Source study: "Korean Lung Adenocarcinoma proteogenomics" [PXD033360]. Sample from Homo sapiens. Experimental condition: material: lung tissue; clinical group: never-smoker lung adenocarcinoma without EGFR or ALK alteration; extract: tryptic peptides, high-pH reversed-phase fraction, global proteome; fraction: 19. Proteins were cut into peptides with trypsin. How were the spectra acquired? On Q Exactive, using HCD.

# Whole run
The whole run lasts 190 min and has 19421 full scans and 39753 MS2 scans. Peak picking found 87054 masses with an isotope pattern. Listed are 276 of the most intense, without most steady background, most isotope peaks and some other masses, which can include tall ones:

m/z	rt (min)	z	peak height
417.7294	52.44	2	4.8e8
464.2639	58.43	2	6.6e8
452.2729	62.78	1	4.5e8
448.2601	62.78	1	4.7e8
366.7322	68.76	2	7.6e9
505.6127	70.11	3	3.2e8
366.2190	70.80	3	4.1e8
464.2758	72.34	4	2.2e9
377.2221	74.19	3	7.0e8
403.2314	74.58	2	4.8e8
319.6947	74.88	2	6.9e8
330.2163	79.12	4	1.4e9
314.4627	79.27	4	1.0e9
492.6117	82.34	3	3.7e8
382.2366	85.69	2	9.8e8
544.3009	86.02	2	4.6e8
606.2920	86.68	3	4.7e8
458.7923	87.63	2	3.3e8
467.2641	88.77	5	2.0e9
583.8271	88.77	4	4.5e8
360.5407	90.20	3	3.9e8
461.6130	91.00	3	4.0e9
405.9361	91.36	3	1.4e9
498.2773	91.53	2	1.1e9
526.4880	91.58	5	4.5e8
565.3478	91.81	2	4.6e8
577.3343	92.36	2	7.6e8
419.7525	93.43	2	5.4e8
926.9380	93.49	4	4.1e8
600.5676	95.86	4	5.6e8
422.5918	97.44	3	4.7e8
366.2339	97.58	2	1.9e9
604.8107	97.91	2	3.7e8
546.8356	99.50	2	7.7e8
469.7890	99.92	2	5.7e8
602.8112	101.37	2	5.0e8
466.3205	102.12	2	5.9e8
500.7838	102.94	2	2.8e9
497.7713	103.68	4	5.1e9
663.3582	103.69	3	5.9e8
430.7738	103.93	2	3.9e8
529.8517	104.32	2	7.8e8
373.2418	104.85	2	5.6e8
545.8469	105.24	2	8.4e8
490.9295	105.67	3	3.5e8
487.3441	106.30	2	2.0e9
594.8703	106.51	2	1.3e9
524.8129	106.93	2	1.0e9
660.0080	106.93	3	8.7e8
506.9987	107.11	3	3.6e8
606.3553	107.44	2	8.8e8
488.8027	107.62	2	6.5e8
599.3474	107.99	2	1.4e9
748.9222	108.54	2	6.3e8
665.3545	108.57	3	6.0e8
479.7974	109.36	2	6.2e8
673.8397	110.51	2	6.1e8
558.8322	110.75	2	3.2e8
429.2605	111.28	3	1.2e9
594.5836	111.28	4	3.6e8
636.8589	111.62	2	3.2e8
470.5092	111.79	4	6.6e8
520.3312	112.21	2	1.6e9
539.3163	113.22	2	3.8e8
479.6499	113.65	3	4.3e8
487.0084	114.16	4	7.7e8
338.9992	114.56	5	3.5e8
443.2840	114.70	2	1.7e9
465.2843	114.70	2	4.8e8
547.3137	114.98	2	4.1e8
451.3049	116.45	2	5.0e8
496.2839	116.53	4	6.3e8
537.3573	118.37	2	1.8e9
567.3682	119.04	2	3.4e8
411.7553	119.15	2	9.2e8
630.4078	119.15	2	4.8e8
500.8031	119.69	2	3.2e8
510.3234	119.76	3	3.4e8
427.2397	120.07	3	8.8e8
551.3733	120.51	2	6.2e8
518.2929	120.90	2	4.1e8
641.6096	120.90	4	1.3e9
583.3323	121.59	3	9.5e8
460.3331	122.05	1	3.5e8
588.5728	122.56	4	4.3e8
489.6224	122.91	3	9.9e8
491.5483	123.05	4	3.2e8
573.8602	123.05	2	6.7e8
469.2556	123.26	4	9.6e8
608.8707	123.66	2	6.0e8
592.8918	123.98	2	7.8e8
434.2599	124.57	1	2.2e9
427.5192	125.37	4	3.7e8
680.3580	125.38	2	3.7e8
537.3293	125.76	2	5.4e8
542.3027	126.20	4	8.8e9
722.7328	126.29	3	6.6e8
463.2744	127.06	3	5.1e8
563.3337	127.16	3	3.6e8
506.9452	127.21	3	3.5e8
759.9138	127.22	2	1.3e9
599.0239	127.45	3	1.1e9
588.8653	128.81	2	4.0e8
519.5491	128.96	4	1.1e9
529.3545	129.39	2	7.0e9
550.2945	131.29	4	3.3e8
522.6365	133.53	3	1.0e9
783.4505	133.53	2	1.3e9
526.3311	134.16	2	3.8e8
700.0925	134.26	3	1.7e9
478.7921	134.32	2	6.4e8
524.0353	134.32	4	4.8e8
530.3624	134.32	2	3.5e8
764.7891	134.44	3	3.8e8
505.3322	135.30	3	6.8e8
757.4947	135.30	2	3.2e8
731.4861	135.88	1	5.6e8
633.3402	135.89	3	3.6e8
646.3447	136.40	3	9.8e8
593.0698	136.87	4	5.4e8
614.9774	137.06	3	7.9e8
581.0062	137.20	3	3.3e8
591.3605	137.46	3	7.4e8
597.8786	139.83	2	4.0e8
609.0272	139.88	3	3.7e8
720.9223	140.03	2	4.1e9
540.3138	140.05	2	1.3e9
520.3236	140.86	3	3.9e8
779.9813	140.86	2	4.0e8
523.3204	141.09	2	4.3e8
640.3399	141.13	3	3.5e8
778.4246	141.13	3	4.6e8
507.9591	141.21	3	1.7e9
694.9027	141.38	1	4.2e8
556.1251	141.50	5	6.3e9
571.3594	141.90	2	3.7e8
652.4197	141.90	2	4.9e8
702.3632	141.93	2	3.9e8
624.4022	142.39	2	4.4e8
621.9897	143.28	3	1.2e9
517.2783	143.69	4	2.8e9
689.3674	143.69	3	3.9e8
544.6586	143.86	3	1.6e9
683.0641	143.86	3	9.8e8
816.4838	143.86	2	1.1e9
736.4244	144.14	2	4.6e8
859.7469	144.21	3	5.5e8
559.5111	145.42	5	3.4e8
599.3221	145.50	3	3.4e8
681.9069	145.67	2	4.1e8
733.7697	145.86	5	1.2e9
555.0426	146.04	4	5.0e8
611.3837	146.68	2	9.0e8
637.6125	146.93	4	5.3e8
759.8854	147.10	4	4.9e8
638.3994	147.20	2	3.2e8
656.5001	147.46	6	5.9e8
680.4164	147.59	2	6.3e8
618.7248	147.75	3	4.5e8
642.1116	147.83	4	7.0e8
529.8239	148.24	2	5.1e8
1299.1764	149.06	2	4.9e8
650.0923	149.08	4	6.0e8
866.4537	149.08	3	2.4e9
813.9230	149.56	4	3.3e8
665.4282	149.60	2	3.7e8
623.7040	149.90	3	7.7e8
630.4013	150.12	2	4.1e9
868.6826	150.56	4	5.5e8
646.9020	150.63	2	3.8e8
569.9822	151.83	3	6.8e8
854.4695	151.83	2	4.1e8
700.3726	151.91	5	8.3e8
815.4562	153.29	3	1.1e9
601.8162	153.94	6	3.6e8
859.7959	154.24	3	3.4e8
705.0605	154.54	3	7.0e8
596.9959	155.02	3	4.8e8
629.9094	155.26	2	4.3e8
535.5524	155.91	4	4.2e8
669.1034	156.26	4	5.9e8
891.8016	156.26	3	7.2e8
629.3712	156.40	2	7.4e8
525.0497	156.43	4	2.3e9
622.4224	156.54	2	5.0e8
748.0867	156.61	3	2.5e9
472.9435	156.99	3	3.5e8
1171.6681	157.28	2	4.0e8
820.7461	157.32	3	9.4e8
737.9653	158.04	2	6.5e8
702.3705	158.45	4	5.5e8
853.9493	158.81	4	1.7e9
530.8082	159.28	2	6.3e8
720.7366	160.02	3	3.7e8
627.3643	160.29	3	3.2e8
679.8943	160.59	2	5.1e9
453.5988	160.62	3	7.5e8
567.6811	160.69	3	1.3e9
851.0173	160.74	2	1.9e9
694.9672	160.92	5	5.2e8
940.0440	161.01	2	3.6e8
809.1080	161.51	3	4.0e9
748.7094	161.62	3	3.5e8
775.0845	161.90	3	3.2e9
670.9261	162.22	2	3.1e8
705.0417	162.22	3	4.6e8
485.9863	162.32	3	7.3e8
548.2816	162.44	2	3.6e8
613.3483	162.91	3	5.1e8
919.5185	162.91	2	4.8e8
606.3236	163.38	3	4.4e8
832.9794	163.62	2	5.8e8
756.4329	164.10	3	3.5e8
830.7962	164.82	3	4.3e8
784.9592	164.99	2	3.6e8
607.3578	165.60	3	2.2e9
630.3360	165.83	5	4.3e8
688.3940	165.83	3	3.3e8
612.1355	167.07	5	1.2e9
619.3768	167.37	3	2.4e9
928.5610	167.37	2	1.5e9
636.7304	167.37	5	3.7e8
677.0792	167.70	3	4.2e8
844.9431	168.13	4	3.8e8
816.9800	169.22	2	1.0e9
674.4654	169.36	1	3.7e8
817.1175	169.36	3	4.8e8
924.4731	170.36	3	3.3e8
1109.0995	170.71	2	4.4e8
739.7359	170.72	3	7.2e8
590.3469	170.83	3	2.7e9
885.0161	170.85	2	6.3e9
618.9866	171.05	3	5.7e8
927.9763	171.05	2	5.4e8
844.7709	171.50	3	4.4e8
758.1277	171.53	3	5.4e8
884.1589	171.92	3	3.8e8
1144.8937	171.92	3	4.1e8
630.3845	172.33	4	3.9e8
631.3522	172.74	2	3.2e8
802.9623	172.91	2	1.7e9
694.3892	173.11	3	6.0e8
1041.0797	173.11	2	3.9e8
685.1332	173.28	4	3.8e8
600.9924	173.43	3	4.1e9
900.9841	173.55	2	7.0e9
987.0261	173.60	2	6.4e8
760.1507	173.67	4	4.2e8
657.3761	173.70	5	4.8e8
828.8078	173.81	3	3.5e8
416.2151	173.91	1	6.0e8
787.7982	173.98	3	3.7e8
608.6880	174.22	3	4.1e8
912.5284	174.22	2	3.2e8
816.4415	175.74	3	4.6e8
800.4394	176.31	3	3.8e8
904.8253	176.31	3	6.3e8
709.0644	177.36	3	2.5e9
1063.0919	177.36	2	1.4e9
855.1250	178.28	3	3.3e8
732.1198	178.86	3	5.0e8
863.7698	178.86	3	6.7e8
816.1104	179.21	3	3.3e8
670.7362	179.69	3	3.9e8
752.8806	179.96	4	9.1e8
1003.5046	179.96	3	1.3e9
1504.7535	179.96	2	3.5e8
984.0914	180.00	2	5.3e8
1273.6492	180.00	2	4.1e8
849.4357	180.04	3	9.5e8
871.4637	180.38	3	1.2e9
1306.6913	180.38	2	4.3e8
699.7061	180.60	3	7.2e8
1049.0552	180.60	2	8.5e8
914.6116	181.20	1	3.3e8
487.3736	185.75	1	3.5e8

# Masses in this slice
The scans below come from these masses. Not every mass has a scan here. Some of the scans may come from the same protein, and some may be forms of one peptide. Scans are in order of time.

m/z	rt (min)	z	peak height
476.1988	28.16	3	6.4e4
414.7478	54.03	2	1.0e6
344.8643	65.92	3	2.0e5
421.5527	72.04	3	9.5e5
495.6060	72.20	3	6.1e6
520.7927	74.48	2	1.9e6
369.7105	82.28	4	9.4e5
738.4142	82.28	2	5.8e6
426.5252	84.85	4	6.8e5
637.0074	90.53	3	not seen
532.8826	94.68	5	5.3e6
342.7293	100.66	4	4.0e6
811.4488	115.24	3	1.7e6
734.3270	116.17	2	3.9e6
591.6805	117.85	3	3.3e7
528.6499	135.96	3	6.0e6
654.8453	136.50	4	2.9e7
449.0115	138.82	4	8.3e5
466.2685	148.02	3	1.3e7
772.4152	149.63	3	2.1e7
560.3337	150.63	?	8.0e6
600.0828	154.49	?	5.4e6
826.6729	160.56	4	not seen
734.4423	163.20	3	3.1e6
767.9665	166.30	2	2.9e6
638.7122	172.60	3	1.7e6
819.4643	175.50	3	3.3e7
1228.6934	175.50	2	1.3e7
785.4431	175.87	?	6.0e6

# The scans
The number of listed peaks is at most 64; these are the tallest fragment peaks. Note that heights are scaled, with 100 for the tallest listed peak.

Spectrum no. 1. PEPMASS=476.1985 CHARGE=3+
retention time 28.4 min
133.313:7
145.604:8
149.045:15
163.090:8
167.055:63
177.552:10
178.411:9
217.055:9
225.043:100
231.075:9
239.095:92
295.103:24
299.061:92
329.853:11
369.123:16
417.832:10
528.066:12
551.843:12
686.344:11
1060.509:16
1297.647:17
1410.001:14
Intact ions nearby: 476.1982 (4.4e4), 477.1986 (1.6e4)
Fragment ions: none made
Best hit: unassigned

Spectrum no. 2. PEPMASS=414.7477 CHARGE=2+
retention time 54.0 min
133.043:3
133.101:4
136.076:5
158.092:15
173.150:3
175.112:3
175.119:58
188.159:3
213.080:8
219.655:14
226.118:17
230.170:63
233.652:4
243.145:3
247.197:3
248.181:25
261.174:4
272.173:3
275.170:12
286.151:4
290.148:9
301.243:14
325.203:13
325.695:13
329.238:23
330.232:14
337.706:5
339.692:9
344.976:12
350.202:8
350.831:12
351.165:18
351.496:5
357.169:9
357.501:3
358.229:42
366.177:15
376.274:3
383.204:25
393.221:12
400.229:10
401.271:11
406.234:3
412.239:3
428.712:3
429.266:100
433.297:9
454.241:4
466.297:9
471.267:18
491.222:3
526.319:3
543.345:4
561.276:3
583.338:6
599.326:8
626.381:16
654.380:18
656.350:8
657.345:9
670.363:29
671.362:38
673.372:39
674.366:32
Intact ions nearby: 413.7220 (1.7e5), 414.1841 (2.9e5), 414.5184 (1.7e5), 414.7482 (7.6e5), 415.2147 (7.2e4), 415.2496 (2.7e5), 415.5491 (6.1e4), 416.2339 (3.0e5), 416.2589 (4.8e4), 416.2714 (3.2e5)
Fragment ions: 175.119: y1 +R; 400.229: y4 +PGA; 471.267: y5 +A; 358.229: b2 +[TMT6plex]-AG; 429.266: b3 +A; 526.319: b4 +P; 583.338: b5 +G; 654.380: b6 +A; 158.092: y1-NH3; 286.151: y3-NH3; 383.204: y4-NH3; 454.241: y5-NH3; 330.232: a2; 401.271: a3; 626.381: a6; 406.234: precursor-NH3^2+; 226.118: int. GAP; 230.170: cleaved tag
Best hit: [TMT6plex]-AGAPGAR
Confidence: 50%
Runners-up: another sequence or form, 50%
Source protein: ATPase family gene 2 protein homolog B (AFG2B, Q9BVQ7), if the peptide is right

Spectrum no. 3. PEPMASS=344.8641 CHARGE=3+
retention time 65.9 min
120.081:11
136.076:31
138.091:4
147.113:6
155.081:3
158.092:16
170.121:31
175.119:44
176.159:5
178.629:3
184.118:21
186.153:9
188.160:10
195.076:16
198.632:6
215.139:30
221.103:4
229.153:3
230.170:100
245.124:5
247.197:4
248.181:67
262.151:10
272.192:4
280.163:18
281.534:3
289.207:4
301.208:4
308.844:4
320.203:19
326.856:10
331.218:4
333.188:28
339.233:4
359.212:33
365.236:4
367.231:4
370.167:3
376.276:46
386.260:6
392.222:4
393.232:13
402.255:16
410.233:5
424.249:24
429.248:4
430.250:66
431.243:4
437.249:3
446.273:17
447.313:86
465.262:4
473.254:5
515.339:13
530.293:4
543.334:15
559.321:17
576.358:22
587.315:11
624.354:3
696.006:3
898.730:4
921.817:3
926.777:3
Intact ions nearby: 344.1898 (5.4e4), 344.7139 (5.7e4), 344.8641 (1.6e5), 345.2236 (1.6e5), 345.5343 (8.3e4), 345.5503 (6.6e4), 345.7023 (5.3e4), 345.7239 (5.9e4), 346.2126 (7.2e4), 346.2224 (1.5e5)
Fragment ions: 175.119: y1 +R; 262.151: y2 +S; 333.188: y3 +A; 446.273: y4 +I; 367.231: b1 +[TMT6plex]-H; 184.118: b1^2+; 424.249: b2 +G; 587.315: b3 +Y; 158.092: y1-NH3; 245.124: y2-NH3; 429.248: y4-NH3; 339.233: a1; 559.321: a3; 136.076: imm Y; 230.170: cleaved tag
Best hit: [TMT6plex]-HGYIASR
Confidence: 98%
Source protein: Gastrokine-2 (GKN2, Q86XP6)

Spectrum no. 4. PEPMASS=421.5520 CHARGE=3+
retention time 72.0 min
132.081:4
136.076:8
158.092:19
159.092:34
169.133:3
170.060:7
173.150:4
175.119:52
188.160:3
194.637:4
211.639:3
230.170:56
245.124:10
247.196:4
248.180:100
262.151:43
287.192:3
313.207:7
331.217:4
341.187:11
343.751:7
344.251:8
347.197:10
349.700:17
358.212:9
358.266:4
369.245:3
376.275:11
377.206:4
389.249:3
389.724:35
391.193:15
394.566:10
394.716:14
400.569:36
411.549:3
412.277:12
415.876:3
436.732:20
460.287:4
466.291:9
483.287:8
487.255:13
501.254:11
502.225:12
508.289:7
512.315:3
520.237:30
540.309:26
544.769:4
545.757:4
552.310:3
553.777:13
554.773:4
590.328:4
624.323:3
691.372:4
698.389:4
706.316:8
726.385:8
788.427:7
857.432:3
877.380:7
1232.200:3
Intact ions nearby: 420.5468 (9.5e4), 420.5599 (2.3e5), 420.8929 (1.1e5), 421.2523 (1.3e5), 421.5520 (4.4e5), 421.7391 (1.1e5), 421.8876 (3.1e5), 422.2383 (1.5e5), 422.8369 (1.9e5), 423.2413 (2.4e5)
Fragment ions: 175.119: y1 +R; 262.151: y2 +S; 391.193: y3 +E; 520.237: y4 +E; 706.316: y5 +W; 877.380: y7 +NG; 436.732: b5^2+; 501.254: b6^2+ +E; 544.769: b7^2+ +S; 158.092: y1-NH3; 245.124: y2-NH3; 502.225: y4-H2O; 483.287: b2-NH3; 540.309: b3-NH3; 726.385: b4-NH3; 415.876: precursor-NH3^3+; 159.092: imm W; 230.170: cleaved tag
Best hit: [TMT6plex]-RNGWEESR
Confidence: 99%
Source protein: Ribosomal RNA processing protein 1 homolog B (RRP1B, Q14684)

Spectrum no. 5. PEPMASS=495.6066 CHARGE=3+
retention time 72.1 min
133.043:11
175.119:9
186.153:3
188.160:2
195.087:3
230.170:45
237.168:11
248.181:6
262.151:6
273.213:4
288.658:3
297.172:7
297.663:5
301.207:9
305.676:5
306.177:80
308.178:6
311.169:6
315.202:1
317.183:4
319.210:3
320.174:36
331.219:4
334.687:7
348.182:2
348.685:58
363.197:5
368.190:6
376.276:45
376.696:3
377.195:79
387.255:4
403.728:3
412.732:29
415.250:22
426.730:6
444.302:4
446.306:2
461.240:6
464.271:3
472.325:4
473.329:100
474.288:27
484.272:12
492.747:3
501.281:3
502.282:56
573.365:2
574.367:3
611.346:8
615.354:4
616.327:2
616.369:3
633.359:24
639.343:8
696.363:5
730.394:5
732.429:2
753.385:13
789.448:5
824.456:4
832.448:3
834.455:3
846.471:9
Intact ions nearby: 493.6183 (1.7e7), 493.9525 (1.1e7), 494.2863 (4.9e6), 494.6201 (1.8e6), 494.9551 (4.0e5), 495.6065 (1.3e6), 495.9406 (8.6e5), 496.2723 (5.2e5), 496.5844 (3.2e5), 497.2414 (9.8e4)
Fragment ions: 376.276: y1 +K[TMT6plex]; 473.329: y2 +P; 237.168: y2^2+; 633.359: y3 +C[Carbamidomethyl]; 317.183: y3^2+; 732.429: y4 +V; 789.448: y5 +G; 846.471: y6 +G; 301.207: b1 +[TMT6plex]-A; 415.250: b2 +N; 502.282: b3 +S; 639.343: b4 +H; 320.174: b4^2+; 696.363: b5 +G; 348.685: b5^2+; 753.385: b6 +G; 377.195: b6^2+; 426.730: b7^2+ +V; 616.327: y3-NH3; 484.272: b3-H2O; 311.169: b4-H2O^2+; 368.190: b6-H2O^2+; 273.213: a1; 387.255: a2; 474.288: a3; 611.346: a4; 195.087: int. HG; 133.043: imm C(cam); 230.170: cleaved tag
Best hit: [TMT6plex]-ANSHGGVC[Carbamidomethyl]PK[TMT6plex]
Confidence: 99%
Source protein: Disintegrin and metalloproteinase domain-containing protein 17 (ADAM17, P78536)

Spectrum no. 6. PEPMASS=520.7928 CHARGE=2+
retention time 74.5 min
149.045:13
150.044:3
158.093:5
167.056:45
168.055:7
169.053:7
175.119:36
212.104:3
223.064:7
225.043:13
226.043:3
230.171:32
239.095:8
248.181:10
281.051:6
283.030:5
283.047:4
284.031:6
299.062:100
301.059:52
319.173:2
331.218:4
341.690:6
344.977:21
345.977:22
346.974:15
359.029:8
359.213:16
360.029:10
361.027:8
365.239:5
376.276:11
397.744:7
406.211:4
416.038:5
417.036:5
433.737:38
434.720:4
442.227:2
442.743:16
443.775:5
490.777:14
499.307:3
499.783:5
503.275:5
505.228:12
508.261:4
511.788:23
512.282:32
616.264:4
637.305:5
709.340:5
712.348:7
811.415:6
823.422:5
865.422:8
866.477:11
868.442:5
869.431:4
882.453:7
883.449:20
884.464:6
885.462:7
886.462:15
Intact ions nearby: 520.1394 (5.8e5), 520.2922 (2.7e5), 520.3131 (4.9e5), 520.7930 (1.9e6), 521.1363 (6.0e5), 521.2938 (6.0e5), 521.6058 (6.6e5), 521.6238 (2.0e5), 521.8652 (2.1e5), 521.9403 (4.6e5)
Fragment ions: none made
Best hit: not identified

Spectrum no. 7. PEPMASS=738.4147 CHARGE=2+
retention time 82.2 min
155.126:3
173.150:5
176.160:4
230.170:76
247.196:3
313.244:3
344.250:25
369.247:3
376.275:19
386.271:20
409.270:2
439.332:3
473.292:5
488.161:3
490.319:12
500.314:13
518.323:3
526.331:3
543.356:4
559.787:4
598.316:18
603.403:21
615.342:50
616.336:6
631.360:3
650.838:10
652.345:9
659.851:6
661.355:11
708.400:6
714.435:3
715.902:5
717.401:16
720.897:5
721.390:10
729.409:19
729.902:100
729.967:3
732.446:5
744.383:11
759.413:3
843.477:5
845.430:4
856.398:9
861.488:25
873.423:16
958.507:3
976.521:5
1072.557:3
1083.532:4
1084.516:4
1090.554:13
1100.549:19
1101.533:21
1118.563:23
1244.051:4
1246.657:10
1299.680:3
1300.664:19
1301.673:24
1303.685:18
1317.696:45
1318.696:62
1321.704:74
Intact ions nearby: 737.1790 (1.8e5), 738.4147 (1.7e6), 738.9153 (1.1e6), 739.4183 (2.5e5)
Fragment ions: 376.275: y1 +K[TMT6plex]; 490.319: y2 +N; 603.403: y3 +L; 732.446: y4 +E; 861.488: y5 +E; 976.521: y6 +D; 1090.554: y7 +N; 386.271: b1 +[TMT6plex]-R; 500.314: b2 +N; 615.342: b3 +D; 744.383: b4 +E; 873.423: b5 +E; 1100.549: b7 +LN; 473.292: y2-NH3; 714.435: y4-H2O; 843.477: y5-H2O; 958.507: y6-H2O; 598.316: b3-NH3; 856.398: b5-NH3; 1083.532: b7-NH3; 845.430: a5; 1072.557: a7; 729.409: precursor-H2O^2+; 729.902: precursor-NH3^2+; 488.161: int. NDEE; 230.170: cleaved tag
Best hit: [TMT6plex]-RNDEELNK[TMT6plex]
Confidence: 99%
Source protein: Histone H2A type 1-C (H2AC6, Q93077) (or a close relative)

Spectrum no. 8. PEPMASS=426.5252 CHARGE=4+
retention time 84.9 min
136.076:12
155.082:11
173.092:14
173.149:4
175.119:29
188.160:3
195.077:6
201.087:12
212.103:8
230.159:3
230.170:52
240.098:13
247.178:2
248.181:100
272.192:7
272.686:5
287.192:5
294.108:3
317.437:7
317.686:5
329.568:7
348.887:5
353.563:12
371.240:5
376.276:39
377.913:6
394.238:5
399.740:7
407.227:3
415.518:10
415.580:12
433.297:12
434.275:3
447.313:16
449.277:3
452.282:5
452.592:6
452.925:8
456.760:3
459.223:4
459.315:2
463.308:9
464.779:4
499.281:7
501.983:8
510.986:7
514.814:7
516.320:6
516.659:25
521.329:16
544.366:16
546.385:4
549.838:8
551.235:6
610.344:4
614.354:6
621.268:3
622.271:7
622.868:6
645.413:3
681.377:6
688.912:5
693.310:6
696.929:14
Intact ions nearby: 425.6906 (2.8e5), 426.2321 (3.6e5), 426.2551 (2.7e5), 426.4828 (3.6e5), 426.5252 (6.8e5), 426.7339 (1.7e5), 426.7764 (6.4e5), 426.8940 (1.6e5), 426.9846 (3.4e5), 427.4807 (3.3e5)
Fragment ions: 376.276: y1 +K[TMT6plex]; 447.313: y2 +A; 544.366: y3 +P; 272.686: y3^2+; 645.413: y4 +T; 353.563: b5^3+; 521.329: b5-NH3^2+; 230.170: cleaved tag
Best hit: [TMT6plex]-K[TMT6plex]SIRDTPAK[TMT6plex]
Confidence: 95%
Source protein: Nucleophosmin (NPM1, P06748)

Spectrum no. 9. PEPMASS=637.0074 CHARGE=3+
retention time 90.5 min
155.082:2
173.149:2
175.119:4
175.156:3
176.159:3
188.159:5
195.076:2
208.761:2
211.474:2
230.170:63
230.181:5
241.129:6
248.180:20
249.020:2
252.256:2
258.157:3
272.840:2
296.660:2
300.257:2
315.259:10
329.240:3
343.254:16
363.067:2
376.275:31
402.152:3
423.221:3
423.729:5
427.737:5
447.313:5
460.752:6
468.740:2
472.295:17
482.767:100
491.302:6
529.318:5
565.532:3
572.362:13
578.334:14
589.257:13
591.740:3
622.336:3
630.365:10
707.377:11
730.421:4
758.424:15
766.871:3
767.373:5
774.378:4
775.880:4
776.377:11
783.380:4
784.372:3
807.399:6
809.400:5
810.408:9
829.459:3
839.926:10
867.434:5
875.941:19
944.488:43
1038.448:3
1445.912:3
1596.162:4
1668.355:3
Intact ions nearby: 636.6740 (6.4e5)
Fragment ions: 376.275: y1 +K[TMT6plex]; 491.302: y2 +D; 578.334: y3 +S; 707.377: y4 +E; 482.767: y6^2+ +TR; 783.380: y12^2+; 343.254: b1 +[TMT6plex]-I; 472.295: b2 +E; 529.318: b3 +G; 630.365: b4 +T; 758.424: b5 +Q; 829.459: b6 +A; 944.488: b7 +D; 766.871: b12^2+; 423.729: y5-NH3^2+; 774.378: y12-H2O^2+; 315.259: a1; 258.157: int. TR; 230.170: cleaved tag; 767.373: b12^2+ isotope
Best hit: [TMT6plex]-IEGTQADTRESDK[TMT6plex] picked at isotope +1
Confidence: 99%
Source protein: Exocyst complex component 3 (EXOC3, O60645)

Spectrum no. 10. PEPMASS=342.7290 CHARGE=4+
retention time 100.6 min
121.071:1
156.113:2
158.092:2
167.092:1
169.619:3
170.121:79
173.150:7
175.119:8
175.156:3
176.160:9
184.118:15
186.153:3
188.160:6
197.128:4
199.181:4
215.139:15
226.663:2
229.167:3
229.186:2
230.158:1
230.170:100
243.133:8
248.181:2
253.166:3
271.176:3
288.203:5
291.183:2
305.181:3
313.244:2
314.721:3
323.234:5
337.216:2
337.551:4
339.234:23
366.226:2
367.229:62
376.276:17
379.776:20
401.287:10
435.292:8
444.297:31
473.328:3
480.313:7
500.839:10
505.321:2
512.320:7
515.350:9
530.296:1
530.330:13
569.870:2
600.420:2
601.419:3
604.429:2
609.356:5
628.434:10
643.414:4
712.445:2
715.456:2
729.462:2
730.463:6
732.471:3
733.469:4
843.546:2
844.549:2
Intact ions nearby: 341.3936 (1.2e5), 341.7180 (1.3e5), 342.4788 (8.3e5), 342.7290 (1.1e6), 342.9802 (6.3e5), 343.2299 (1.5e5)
Fragment ions: 376.276: y1 +K[TMT6plex]; 323.234: y3^2+ +IR; 379.776: y4^2+ +I; 444.297: y5^2+ +E; 500.839: y6^2+ +L; 367.229: b1 +[TMT6plex]-H; 184.118: b1^2+; 480.313: b2 +L; 609.356: b3 +E; 305.181: b3^2+; 515.350: y2-NH3; 628.434: y3-NH3; 314.721: y3-NH3^2+; 435.292: y5-H2O^2+; 339.234: a1; 512.320: int. EIIR; 230.170: cleaved tag
Best hit: [TMT6plex]-HLEIIRK[TMT6plex] picked at isotope +1
Confidence: 60%
Runners-up: [TMT6plex]-HLELLRK[TMT6plex] picked at isotope +1, 30%; [TMT6plex]-HLEIK[TMT6plex]LR picked at isotope +1, 5%
Source protein: Exocyst complex component 3 (EXOC3, O60645) (or a close relative)

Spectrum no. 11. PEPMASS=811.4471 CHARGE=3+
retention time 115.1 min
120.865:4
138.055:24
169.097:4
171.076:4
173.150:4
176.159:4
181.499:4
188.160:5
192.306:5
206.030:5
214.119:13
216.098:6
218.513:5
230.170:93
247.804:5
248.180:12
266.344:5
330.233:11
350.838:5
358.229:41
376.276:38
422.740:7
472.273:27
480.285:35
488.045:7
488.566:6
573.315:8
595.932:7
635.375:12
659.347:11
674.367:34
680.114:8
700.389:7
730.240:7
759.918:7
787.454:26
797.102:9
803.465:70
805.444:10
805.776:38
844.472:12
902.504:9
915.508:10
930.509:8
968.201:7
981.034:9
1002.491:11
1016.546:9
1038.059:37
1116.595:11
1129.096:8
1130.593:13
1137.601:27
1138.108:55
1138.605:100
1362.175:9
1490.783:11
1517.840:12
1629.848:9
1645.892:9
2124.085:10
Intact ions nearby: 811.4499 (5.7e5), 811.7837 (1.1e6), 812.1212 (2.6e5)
Fragment ions: 376.276: y1 +K[TMT6plex]; 635.375: y3 +C[Carbamidomethyl]V; 803.465: y5 +PA; 480.285: y6^2+ +R; 1517.840: y11; 1645.892: y13 +GA; 930.509: y15^2+ +TL; 981.034: y16^2+ +T; 1038.059: y17^2+ +N; 358.229: b1 +[TMT6plex]-Q; 472.273: b2 +N; 573.315: b3 +T; 674.367: b4 +T; 787.454: b5 +L; 844.472: b6 +G; 915.508: b7 +A; 1016.546: b8 +T; 700.389: y10-NH3^2+; 330.233: a1; 805.444: precursor-H2O^3+; 805.776: precursor-NH3^3+; 169.097: int. PA; 216.098: int. NT; 230.170: cleaved tag
Best hit: [TMT6plex]-QNTTLGATQLSERPAC[Carbamidomethyl]VK[TMT6plex]
Confidence: 99%
Source protein: Phosphatidylinositol 4-kinase alpha (PI4KA, P42356)

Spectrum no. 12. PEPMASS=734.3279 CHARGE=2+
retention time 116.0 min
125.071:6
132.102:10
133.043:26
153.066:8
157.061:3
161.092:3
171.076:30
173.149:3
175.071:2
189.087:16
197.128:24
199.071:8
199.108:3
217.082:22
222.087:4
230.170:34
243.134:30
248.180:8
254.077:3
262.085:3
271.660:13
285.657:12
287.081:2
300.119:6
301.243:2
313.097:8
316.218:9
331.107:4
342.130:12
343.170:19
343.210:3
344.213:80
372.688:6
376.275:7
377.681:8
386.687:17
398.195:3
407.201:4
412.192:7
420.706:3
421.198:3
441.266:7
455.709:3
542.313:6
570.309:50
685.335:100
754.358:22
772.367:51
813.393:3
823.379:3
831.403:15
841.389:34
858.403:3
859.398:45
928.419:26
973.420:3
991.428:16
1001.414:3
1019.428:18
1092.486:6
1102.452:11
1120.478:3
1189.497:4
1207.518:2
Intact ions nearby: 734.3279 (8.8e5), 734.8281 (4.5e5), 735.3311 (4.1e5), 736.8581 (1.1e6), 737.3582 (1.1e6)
Fragment ions: 132.102: y1 +I; 344.213: b1 +[TMT6plex]-N; 441.266: b2 +P; 570.309: b3 +E; 685.335: b4 +D; 772.367: b5 +S; 859.398: b6 +S; 1019.428: b7 +C[Carbamidomethyl]; 1120.478: b8 +T; 1207.518: b9 +S; 243.134: y2-H2O; 754.358: b5-H2O; 841.389: b6-H2O; 1001.414: b7-H2O; 1189.497: b9-H2O; 316.218: a1; 542.313: a3; 831.403: a6; 991.428: a7; 1092.486: a8; 157.061: int. SS-H2O; 161.092: int. TS-CO; 171.076: int. TS-H2O; 175.071: int. SS; 189.087: int. TS; 199.071: int. SE-H2O; 217.082: int. SE; 262.085: int. C[Carbamidomethyl]T; 342.130: int. PED; 133.043: imm C(cam); 230.170: cleaved tag
Best hit: [TMT6plex]-NPEDSSC[Carbamidomethyl]TSEI
Confidence: 99%
Source protein: ADP-ribosyl cyclase/cyclic ADP-ribose hydrolase 1 (CD38, P28907)

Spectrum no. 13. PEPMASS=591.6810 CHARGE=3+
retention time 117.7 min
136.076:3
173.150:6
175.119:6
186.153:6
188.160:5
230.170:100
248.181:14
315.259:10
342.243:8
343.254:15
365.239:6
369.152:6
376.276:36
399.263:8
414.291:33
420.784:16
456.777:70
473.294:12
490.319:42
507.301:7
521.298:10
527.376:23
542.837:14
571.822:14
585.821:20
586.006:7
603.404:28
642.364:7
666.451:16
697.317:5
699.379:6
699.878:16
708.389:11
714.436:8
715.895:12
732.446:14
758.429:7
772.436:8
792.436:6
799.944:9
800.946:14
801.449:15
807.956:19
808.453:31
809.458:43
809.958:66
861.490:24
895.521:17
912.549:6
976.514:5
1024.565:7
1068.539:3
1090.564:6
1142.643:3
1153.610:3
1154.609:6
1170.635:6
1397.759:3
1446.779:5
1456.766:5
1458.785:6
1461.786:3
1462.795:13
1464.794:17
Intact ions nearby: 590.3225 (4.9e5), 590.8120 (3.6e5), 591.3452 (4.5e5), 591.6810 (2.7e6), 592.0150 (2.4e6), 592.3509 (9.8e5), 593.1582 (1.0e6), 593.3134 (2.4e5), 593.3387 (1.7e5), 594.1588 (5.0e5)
Against scan 7, this peptide measures about 297.21 Da heavier. The peaks in common include scan 7's y1, y2, y3, y4, y5, y6 and y7. Shifted by that mass: that scan's b3 to 912.549 (b6 here), b5 to 1170.635 (b8 here), b7 to 1397.759 (b10 here).
Fragment ions: 376.276: y1 +K[TMT6plex]; 490.319: y2 +N; 603.404: y3 +L; 732.446: y4 +E; 861.490: y5 +E; 976.514: y6 +D; 1090.564: y7 +N; 715.895: y10^2+ +AIR; 343.254: b1 +[TMT6plex]-L; 414.291: b2 +A; 527.376: b3 +I; 342.243: b4^2+ +R; 399.263: b5^2+ +N; 912.549: b6 +D; 456.777: b6^2+; 521.298: b7^2+ +E; 1170.635: b8 +E; 585.821: b8^2+; 642.364: b9^2+ +L; 1397.759: b10 +N; 699.379: b10^2+; 473.294: y2-NH3; 714.436: y4-H2O; 666.451: b4-NH3; 895.521: b6-NH3; 1024.565: b7-NH3; 1153.610: b8-NH3; 315.259: a1; 1142.643: a8; 586.006: precursor-NH3^3+; 230.170: cleaved tag
Best hit: [TMT6plex]-LAIRNDEELNK[TMT6plex]
Confidence: 99%
Source protein: Histone H2A type 1-C (H2AC6, Q93077) (or a close relative)

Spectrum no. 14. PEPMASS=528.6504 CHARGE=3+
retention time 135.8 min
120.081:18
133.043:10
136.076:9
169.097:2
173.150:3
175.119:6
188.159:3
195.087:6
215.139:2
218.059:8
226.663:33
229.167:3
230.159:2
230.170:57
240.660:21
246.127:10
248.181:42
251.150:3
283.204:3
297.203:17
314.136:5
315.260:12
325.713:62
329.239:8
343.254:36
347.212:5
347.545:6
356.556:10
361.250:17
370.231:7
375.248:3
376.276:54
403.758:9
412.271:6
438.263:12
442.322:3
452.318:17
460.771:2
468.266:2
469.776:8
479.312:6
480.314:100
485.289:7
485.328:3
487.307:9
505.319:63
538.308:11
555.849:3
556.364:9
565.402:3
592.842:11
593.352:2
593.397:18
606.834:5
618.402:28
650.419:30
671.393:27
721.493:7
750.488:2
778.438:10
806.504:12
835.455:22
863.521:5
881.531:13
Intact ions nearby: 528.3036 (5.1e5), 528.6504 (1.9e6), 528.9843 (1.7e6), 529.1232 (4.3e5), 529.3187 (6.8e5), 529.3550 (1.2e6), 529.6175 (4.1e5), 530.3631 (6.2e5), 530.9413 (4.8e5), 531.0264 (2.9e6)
Fragment ions: 376.276: y1 +K[TMT6plex]; 505.319: y2 +E; 618.402: y3 +L; 778.438: y4 +C[Carbamidomethyl]; 835.455: y5 +G; 343.254: b1 +[TMT6plex]-L; 480.314: b2 +H; 240.660: b2^2+; 593.397: b3 +L; 297.203: b3^2+; 650.419: b4 +G; 325.713: b4^2+; 375.248: b5^2+ +V; 806.504: b6 +G; 403.758: b6^2+; 487.307: y2-H2O; 315.260: a1; 452.318: a2; 565.402: a3; 218.059: int. GC[Carbamidomethyl]; 251.150: int. HL; 133.043: imm C(cam); 230.170: cleaved tag
Best hit: [TMT6plex]-LHLGVGC[Carbamidomethyl]LEK[TMT6plex]
Confidence: 99%
Source protein: CD180 antigen (CD180, Q99467)

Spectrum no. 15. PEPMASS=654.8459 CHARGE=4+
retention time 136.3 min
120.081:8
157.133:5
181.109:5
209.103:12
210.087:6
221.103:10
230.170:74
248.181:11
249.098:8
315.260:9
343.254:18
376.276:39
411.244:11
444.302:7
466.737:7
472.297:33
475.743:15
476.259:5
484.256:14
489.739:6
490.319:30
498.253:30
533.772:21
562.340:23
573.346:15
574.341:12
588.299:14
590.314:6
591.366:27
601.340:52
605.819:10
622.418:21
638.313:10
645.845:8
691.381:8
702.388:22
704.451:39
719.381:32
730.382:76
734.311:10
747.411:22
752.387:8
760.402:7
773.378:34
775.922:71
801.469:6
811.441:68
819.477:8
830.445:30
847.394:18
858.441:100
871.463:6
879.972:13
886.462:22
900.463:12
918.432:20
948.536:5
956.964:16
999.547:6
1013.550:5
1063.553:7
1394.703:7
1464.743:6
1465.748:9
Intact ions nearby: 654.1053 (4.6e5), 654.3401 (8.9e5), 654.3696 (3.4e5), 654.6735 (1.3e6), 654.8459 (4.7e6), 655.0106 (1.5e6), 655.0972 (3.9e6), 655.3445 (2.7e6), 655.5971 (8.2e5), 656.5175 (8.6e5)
Fragment ions: 376.276: y1 +K[TMT6plex]; 490.319: y2 +N; 591.366: y3 +T; 704.451: y4 +L; 819.477: y5 +D; 1063.553: y7 +DE; 645.845: y9^2+ +AR; 719.381: y10^2+ +F; 775.922: y11^2+ +L; 811.441: y12^2+ +A; 879.972: y13^2+ +H; 343.254: b1 +[TMT6plex]-L; 472.297: b2 +E; 601.340: b3 +E; 730.382: b4 +E; 858.441: b5 +Q; 498.253: b6^2+ +H; 533.772: b7^2+ +A; 590.314: b8^2+ +L; 956.964: b14^2+; 638.313: b14^3+; 574.341: y3-NH3; 801.469: y5-H2O; 871.463: y13-NH3^2+; 489.739: b6-NH3^2+; 315.260: a1; 444.302: a2; 573.346: a3; 702.388: a4; 830.445: a5; 181.109: int. HA-CO; 209.103: int. HA; 120.081: imm F; 230.170: cleaved tag
Best hit: [TMT6plex]-LEEEQHALFARDEDLTNK[TMT6plex]
Confidence: 99%
Source protein: Isoform 4 of Inhibitor of nuclear factor kappa-B kinase-interacting protein (IKBIP, Q70UQ0-4)

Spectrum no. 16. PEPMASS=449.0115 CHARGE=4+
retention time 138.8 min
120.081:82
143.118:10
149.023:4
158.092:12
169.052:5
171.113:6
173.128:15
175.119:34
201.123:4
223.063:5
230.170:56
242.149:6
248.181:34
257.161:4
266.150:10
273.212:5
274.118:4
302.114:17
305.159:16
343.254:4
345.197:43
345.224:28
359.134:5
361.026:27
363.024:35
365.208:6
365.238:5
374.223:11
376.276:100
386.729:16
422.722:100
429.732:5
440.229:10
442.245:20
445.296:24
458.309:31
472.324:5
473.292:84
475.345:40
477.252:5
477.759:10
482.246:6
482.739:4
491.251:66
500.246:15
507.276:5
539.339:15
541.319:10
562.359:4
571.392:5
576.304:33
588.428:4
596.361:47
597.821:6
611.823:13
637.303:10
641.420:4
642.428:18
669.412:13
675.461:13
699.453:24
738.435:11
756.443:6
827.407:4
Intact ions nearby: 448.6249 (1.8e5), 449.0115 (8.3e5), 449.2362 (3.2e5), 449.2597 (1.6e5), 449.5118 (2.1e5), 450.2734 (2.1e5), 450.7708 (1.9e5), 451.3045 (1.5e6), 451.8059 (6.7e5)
Fragment ions: 175.119: y1 +R; 345.224: y3 +AV; 458.309: y4 +L; 571.392: y5 +L; 642.428: y6 +A; 699.453: y7 +G; 345.197: b1 +[TMT6plex]-D; 365.208: b4^2+ +IRD; 422.722: b5^2+ +D; 491.251: b6^2+ +H; 576.304: b8^2+ +IG; 611.823: b9^2+ +A; 158.092: y1-NH3; 257.161: y2-NH3; 827.407: b5-NH3; 482.246: b6-H2O^2+; 482.739: b6-NH3^2+; 242.149: int. IGA; 500.246: int. IRDD; 230.170: cleaved tag
Best hit: [TMT6plex]-DIRDDHIGALLAVR
Confidence: 99%
Source protein: Exocyst complex component 3 (EXOC3, O60645)

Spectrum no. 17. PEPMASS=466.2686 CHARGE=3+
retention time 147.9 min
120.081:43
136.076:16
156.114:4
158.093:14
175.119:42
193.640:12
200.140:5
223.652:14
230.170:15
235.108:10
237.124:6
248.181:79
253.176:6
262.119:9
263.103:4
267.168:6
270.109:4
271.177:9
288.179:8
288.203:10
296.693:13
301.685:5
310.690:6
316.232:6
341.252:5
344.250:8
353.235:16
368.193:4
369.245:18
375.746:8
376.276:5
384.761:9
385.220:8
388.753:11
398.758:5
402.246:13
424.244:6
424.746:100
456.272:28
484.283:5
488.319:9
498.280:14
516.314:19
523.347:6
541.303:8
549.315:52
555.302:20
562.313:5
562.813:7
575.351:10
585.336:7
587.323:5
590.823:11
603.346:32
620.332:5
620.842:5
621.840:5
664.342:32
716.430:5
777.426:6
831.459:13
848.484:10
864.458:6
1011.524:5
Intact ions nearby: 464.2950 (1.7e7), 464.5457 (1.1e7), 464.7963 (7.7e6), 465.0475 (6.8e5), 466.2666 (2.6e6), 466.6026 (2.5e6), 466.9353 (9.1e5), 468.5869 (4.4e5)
Fragment ions: 175.119: y1 +R; 288.203: y2 +L; 402.246: y3 +N; 549.315: y4 +F; 664.342: y5 +D; 777.426: y6 +L; 864.458: y7 +S; 1011.524: y8 +F; 193.640: b1^2+ +[TMT6plex]-R; 310.690: b3^2+ +FS; 848.484: b5 +LD; 424.746: b5^2+; 498.280: b6^2+ +F; 555.302: b7^2+ +N; 158.093: y1-NH3; 271.177: y2-NH3; 385.220: y3-NH3; 516.314: b2-NH3; 603.346: b3-NH3; 301.685: b3-H2O^2+; 716.430: b4-NH3; 831.459: b5-NH3; 235.108: int. FS; 262.119: int. FN; 263.103: int. DF; 120.081: imm F; 230.170: cleaved tag
Best hit: [TMT6plex]-RFSLDFNLR
Confidence: 99%
Source protein: Transcriptional repressor protein YY1 (YY1, P25490) (or a close relative)

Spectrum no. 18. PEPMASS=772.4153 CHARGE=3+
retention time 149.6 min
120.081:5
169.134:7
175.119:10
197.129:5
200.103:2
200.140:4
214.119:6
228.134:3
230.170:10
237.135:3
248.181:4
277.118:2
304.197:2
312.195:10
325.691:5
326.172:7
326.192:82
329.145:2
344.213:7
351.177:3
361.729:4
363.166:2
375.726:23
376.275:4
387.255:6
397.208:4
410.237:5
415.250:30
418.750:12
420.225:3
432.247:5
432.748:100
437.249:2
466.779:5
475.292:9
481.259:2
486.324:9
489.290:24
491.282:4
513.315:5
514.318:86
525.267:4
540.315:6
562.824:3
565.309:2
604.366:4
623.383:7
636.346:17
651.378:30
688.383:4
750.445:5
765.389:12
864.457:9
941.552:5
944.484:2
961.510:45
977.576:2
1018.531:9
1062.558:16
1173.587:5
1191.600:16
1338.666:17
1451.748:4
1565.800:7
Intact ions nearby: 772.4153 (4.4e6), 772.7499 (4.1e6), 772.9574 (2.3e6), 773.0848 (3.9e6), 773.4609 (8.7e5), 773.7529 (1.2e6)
Fragment ions: 175.119: y1 +R; 437.249: y3 +YV; 565.309: y4 +Q; 636.346: y5 +A; 765.389: y6 +E; 864.457: y7 +V; 961.510: y8 +P; 481.259: y8^2+; 1062.558: y9 +T; 1191.600: y10 +E; 1338.666: y11 +F; 1451.748: y12 +L; 1565.800: y13 +N; 344.213: b1 +[TMT6plex]-N; 415.250: b2 +A; 514.318: b3 +V; 651.378: b4 +H; 326.192: b4^2+; 750.445: b5 +V; 375.726: b5^2+; 432.748: b6^2+ +N; 977.576: b7 +L; 489.290: b7^2+; 562.824: b8^2+ +F; 420.225: y3-NH3; 944.484: y8-NH3; 1173.587: y10-H2O; 387.255: a2; 486.324: a3; 623.383: a4; 169.134: int. PV-CO; 197.129: int. PV; 200.103: int. AQ; 200.140: int. NL-CO; 214.119: int. VN; 228.134: int. NL; 237.135: int. VH; 277.118: int. FE; 326.172: int. PVE; 329.145: int. EAQ; 351.177: int. HVN; 363.166: int. AQY; 397.208: int. PVEA; 525.267: int. PVEAQ; 120.081: imm F; 230.170: cleaved tag
Best hit: [TMT6plex]-NAVHVNLFETPVEAQYVR
Confidence: 99%
Source protein: Lactadherin (MFGE8, Q08431)

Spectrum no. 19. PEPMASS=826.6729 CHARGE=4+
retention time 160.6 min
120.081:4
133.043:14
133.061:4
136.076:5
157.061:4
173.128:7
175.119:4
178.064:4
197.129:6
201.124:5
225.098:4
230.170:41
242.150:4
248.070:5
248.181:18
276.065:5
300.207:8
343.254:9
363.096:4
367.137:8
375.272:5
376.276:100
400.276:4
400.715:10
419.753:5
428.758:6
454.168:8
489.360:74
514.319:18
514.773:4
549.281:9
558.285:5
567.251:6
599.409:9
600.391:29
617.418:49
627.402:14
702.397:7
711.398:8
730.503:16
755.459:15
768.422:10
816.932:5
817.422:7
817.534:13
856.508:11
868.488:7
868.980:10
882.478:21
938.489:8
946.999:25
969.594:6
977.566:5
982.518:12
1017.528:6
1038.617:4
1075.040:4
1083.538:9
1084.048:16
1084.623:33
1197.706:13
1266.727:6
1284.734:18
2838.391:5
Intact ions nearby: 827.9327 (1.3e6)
Fragment ions: 376.276: y1 +K[TMT6plex]; 489.360: y2 +L; 617.418: y3 +Q; 730.503: y4 +L; 817.534: y5 +S; 977.566: y6 +C[Carbamidomethyl]; 343.254: b1 +[TMT6plex]-L; 400.276: b2 +G; 514.319: b3 +N; 627.402: b4 +L; 755.459: b5 +Q; 856.508: b6 +T; 969.594: b7 +L; 1084.623: b8 +D; 1197.706: b9 +L; 1284.734: b10 +S; 711.398: b11^2+ +H; 768.422: b12^2+ +N; 882.478: b14^2+ +DI; 946.999: b15^2+ +E; 982.518: b16^2+ +A; 1083.538: b18^2+ +SD; 599.409: y3-H2O; 600.391: y3-NH3; 1266.727: b10-H2O; 702.397: b11-H2O^2+; 816.932: b13-H2O^2+; 817.422: b13-NH3^2+; 938.489: b15-NH3^2+; 1017.528: b17-NH3^2+; 1075.040: b18-NH3^2+; 173.128: int. LS-CO; 201.124: int. LS; 225.098: int. SH; 242.150: int. LQ; 248.070: int. C[Carbamidomethyl]S; 276.065: int. DC[Carbamidomethyl]; 363.096: int. SDC[Carbamidomethyl]; 367.137: int. HND; 454.168: int. SHND; 133.043: imm C(cam); 230.170: cleaved tag; 1084.048: b18^2+ isotope
Best hit: [TMT6plex]-LGNLQTLDLSHNDIEASDC[Carbamidomethyl]C[Carbamidomethyl]SLQLK[TMT6plex] picked at isotope +1
Confidence: 99%
Source protein: CD180 antigen (CD180, Q99467)

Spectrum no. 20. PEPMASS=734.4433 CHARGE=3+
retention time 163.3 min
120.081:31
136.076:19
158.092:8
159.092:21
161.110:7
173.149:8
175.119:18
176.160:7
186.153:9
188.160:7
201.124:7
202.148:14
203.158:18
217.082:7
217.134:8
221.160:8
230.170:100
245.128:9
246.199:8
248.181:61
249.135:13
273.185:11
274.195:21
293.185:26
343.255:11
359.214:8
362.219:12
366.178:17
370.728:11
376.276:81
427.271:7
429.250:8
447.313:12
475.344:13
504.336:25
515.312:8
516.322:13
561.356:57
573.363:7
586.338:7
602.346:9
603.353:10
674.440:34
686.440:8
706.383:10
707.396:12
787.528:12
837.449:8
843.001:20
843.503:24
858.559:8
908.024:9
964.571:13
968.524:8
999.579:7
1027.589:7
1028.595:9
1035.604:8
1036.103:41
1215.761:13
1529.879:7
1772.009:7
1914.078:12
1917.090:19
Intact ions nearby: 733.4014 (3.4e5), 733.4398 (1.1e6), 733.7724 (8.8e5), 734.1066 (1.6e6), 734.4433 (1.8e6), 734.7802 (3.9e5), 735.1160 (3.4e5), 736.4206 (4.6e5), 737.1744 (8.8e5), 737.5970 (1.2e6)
Fragment ions: none made
Best hit: not identified

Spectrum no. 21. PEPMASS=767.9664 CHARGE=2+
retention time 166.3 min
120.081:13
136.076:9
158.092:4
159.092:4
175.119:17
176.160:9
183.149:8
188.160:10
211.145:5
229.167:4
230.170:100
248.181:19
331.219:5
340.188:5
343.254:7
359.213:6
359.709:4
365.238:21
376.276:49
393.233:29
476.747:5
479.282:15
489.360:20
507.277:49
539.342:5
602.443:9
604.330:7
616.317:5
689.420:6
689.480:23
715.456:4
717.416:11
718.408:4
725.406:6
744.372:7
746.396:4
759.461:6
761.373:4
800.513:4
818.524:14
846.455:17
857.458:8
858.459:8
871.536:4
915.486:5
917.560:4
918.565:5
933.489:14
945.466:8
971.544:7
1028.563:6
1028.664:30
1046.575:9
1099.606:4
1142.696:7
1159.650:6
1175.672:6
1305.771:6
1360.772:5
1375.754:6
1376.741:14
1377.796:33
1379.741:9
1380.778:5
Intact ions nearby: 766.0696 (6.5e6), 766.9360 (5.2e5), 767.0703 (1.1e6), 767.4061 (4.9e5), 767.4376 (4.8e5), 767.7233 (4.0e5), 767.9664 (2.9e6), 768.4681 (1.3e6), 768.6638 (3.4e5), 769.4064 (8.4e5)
Fragment ions: 376.276: y1 +K[TMT6plex]; 489.360: y2 +I; 602.443: y3 +L; 689.480: y4 +S; 818.524: y5 +E; 1028.664: y7 +PL; 1142.696: y8 +N; 393.233: b1 +[TMT6plex]-Y; 507.277: b2 +N; 604.330: b3 +P; 717.416: b4 +L; 846.455: b5 +E; 933.489: b6 +S; 1046.575: b7 +L; 1159.650: b8 +I; 800.513: y5-H2O; 915.486: b6-H2O; 1028.563: b7-H2O; 365.238: a1; 479.282: a2; 689.420: a4; 759.461: precursor-NH3^2+; 183.149: int. PL-CO; 211.145: int. PL; 340.188: int. PLE; 136.076: imm Y; 230.170: cleaved tag
Best hit: [TMT6plex]-YNPLESLIK[TMT6plex]
Confidence: 99%
Source protein: Gastrokine-2 (GKN2, Q86XP6)

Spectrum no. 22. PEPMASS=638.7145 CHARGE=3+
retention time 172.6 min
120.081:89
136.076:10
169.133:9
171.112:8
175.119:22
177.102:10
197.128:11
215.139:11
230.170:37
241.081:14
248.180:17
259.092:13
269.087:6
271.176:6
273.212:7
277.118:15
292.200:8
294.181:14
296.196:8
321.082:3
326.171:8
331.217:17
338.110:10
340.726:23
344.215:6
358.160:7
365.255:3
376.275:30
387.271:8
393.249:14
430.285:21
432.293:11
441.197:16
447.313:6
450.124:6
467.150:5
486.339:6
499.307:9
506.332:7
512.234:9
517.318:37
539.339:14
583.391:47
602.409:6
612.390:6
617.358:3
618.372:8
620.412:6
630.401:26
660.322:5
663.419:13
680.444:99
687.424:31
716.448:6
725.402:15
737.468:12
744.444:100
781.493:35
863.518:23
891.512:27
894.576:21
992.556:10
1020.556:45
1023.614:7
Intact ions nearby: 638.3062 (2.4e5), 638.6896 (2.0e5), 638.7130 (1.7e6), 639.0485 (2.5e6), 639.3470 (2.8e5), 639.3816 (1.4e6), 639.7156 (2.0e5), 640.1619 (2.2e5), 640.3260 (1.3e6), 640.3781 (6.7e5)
Fragment ions: 175.119: y1 +R; 387.271: y3 +VL; 486.339: y4 +V; 583.391: y5 +P; 292.200: y5^2+; 680.444: y6 +P; 340.726: y6^2+; 781.493: y7 +T; 894.576: y8 +I; 1023.614: y9 +E; 331.217: b1 +[TMT6plex]-T; 430.285: b2 +V; 517.318: b3 +S; 630.401: b4 +L; 687.424: b5 +G; 744.444: b6 +G; 891.512: b7 +F; 1020.556: b8 +E; 271.176: y2-NH3; 663.419: y6-NH3; 499.307: b3-H2O; 612.390: b4-H2O; 602.409: a4; 716.448: a6; 863.518: a7; 992.556: a8; 169.133: int. PV-CO; 171.112: int. LG; 197.128: int. PV; 215.139: int. IT; 277.118: int. FE; 294.181: int. PPV; 296.196: int. PVV; 393.249: int. PPVV; 506.332: int. PPVVL; 120.081: imm F; 230.170: cleaved tag
Best hit: [TMT6plex]-TVSLGGFEITPPVVLR
Confidence: 99%
Source protein: Nucleophosmin (NPM1, P06748)

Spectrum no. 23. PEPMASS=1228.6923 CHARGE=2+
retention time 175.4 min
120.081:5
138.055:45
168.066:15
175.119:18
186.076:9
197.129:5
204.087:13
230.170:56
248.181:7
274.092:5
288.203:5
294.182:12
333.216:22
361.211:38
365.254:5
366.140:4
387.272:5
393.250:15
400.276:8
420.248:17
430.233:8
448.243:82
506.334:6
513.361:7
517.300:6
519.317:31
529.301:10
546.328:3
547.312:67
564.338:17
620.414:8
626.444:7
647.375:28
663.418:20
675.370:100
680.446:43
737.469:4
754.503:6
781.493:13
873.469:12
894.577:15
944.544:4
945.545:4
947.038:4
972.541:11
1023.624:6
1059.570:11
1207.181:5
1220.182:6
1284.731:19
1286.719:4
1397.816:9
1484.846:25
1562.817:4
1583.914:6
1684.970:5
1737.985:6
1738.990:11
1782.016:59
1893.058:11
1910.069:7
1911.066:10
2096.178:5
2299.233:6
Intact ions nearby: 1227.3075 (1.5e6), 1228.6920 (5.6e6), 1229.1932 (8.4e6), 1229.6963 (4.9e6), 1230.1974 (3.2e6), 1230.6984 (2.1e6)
Relative to scan 22, this peptide measures about 542.25 Da heavier. Shared peaks include scan 22's y1, y3, y6, y7, y8 and y9. Moved by the same mass: that scan's b1 to 873.469 (b6 here), b2 to 972.541 (b7 here), b3 to 1059.570 (b8 here), b8 to 1562.817 (b13 here).
Fragment ions: 175.119: y1 +R; 288.203: y2 +L; 387.272: y3 +V; 680.446: y6 +PPV; 781.493: y7 +T; 894.577: y8 +I; 1023.624: y9 +E; 1284.731: y12 +GGF; 1397.816: y13 +L; 1484.846: y14 +S; 1583.914: y15 +V; 1684.970: y16 +T; 1782.016: y17 +P; 1910.069: y18 +Q; 2096.178: y20 +SV; 361.211: b1 +[TMT6plex]-M; 448.243: b2 +S; 547.312: b3 +V; 675.370: b4 +Q; 873.469: b6 +PT; 972.541: b7 +V; 1059.570: b8 +S; 1562.817: b13; 663.418: y6-NH3; 1893.058: y18-NH3; 430.233: b2-H2O; 529.301: b3-H2O; 333.216: a1; 420.248: a2; 519.317: a3; 647.375: a4; 944.544: a7; 1220.182: precursor-NH3^2+; 197.129: int. PV; 294.182: int. PPV; 393.250: int. PPVV; 506.334: int. PPVVL; 120.081: imm F; 230.170: cleaved tag; 945.545: a7 isotope; 1911.066: y18 isotope
Best hit: [TMT6plex]-MSVQPTVSLGGFEITPPVVLR
Confidence: 99%
Source protein: Nucleophosmin (NPM1, P06748)

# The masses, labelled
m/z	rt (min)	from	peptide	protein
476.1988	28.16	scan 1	not assigned	-
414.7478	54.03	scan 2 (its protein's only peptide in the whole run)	[TMT6plex]-AGAPGAR (uncertain)	AFG2B, if the peptide is right (rests on one peptide)
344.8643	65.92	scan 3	[TMT6plex]-HGYIASR	GKN2
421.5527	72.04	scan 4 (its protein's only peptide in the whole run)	[TMT6plex]-RNGWEESR	RRP1B (rests on one peptide)
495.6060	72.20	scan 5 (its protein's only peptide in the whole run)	[TMT6plex]-ANSHGGVC[Carbamidomethyl]PK[TMT6plex]	ADAM17 (rests on one peptide)
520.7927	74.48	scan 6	not assigned	-
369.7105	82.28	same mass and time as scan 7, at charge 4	[TMT6plex]-RNDEELNK[TMT6plex]	H2AC6 (or a close relative)
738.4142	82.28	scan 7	[TMT6plex]-RNDEELNK[TMT6plex]	H2AC6 (or a close relative)
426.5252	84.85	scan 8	[TMT6plex]-K[TMT6plex]SIRDTPAK[TMT6plex]	NPM1
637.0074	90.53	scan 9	[TMT6plex]-IEGTQADTRESDK[TMT6plex] picked at isotope +1	EXOC3
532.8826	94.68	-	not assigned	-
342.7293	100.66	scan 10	[TMT6plex]-HLEIIRK[TMT6plex] picked at isotope +1 (I or L uncertain)	EXOC3 (or a close relative)
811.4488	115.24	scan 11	[TMT6plex]-QNTTLGATQLSERPAC[Carbamidomethyl]VK[TMT6plex]	PI4KA
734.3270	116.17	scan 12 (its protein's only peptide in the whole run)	[TMT6plex]-NPEDSSC[Carbamidomethyl]TSEI	CD38 (rests on one peptide)
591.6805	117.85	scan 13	[TMT6plex]-LAIRNDEELNK[TMT6plex]	H2AC6 (or a close relative)
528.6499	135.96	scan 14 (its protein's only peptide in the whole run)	[TMT6plex]-LHLGVGC[Carbamidomethyl]LEK[TMT6plex]	CD180 (rests on one peptide)
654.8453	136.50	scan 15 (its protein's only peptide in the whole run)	[TMT6plex]-LEEEQHALFARDEDLTNK[TMT6plex]	IKBIP (rests on one peptide)
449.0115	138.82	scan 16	[TMT6plex]-DIRDDHIGALLAVR	EXOC3
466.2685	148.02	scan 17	[TMT6plex]-RFSLDFNLR	YY1 (or a close relative)
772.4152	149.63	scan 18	[TMT6plex]-NAVHVNLFETPVEAQYVR	MFGE8
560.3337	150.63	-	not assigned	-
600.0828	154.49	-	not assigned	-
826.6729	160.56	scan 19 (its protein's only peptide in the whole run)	[TMT6plex]-LGNLQTLDLSHNDIEASDC[Carbamidomethyl]C[Carbamidomethyl]SLQLK[TMT6plex] picked at isotope +1	CD180 (rests on one peptide)
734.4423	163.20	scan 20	not assigned	-
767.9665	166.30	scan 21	[TMT6plex]-YNPLESLIK[TMT6plex]	GKN2
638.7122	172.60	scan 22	[TMT6plex]-TVSLGGFEITPPVVLR	NPM1
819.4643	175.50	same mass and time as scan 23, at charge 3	[TMT6plex]-MSVQPTVSLGGFEITPPVVLR	NPM1
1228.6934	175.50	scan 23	[TMT6plex]-MSVQPTVSLGGFEITPPVVLR	NPM1
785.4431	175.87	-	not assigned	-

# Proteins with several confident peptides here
- Scans 3 and 21: 2 peptides of Gastrokine-2 (GKN2, Q86XP6). These scans cover residues 68-74 and 120-128 of its 184 residues.
- Scans 7 and 13: 2 peptides of Histone H2A type 1-C (H2AC6, Q93077). These scans cover residues 86-96 of its 130 residues. Each could also come from a close relative.
- Scans 8, 22 and 23: 3 peptides of Nucleophosmin (NPM1, P06748). These scans cover residues 81-101 and 194-202 of its 294 residues.
- Scans 9, 10 and 16: 3 peptides of Exocyst complex component 3 (EXOC3, O60645). These scans cover residues 260-272, 278-284 and 687-700 of its 745 residues. 1 of the peptides could also come from a close relative.
- Scans 14 and 19: 2 peptides of CD180 antigen (CD180, Q99467). These scans cover residues 359-393 of its 661 residues.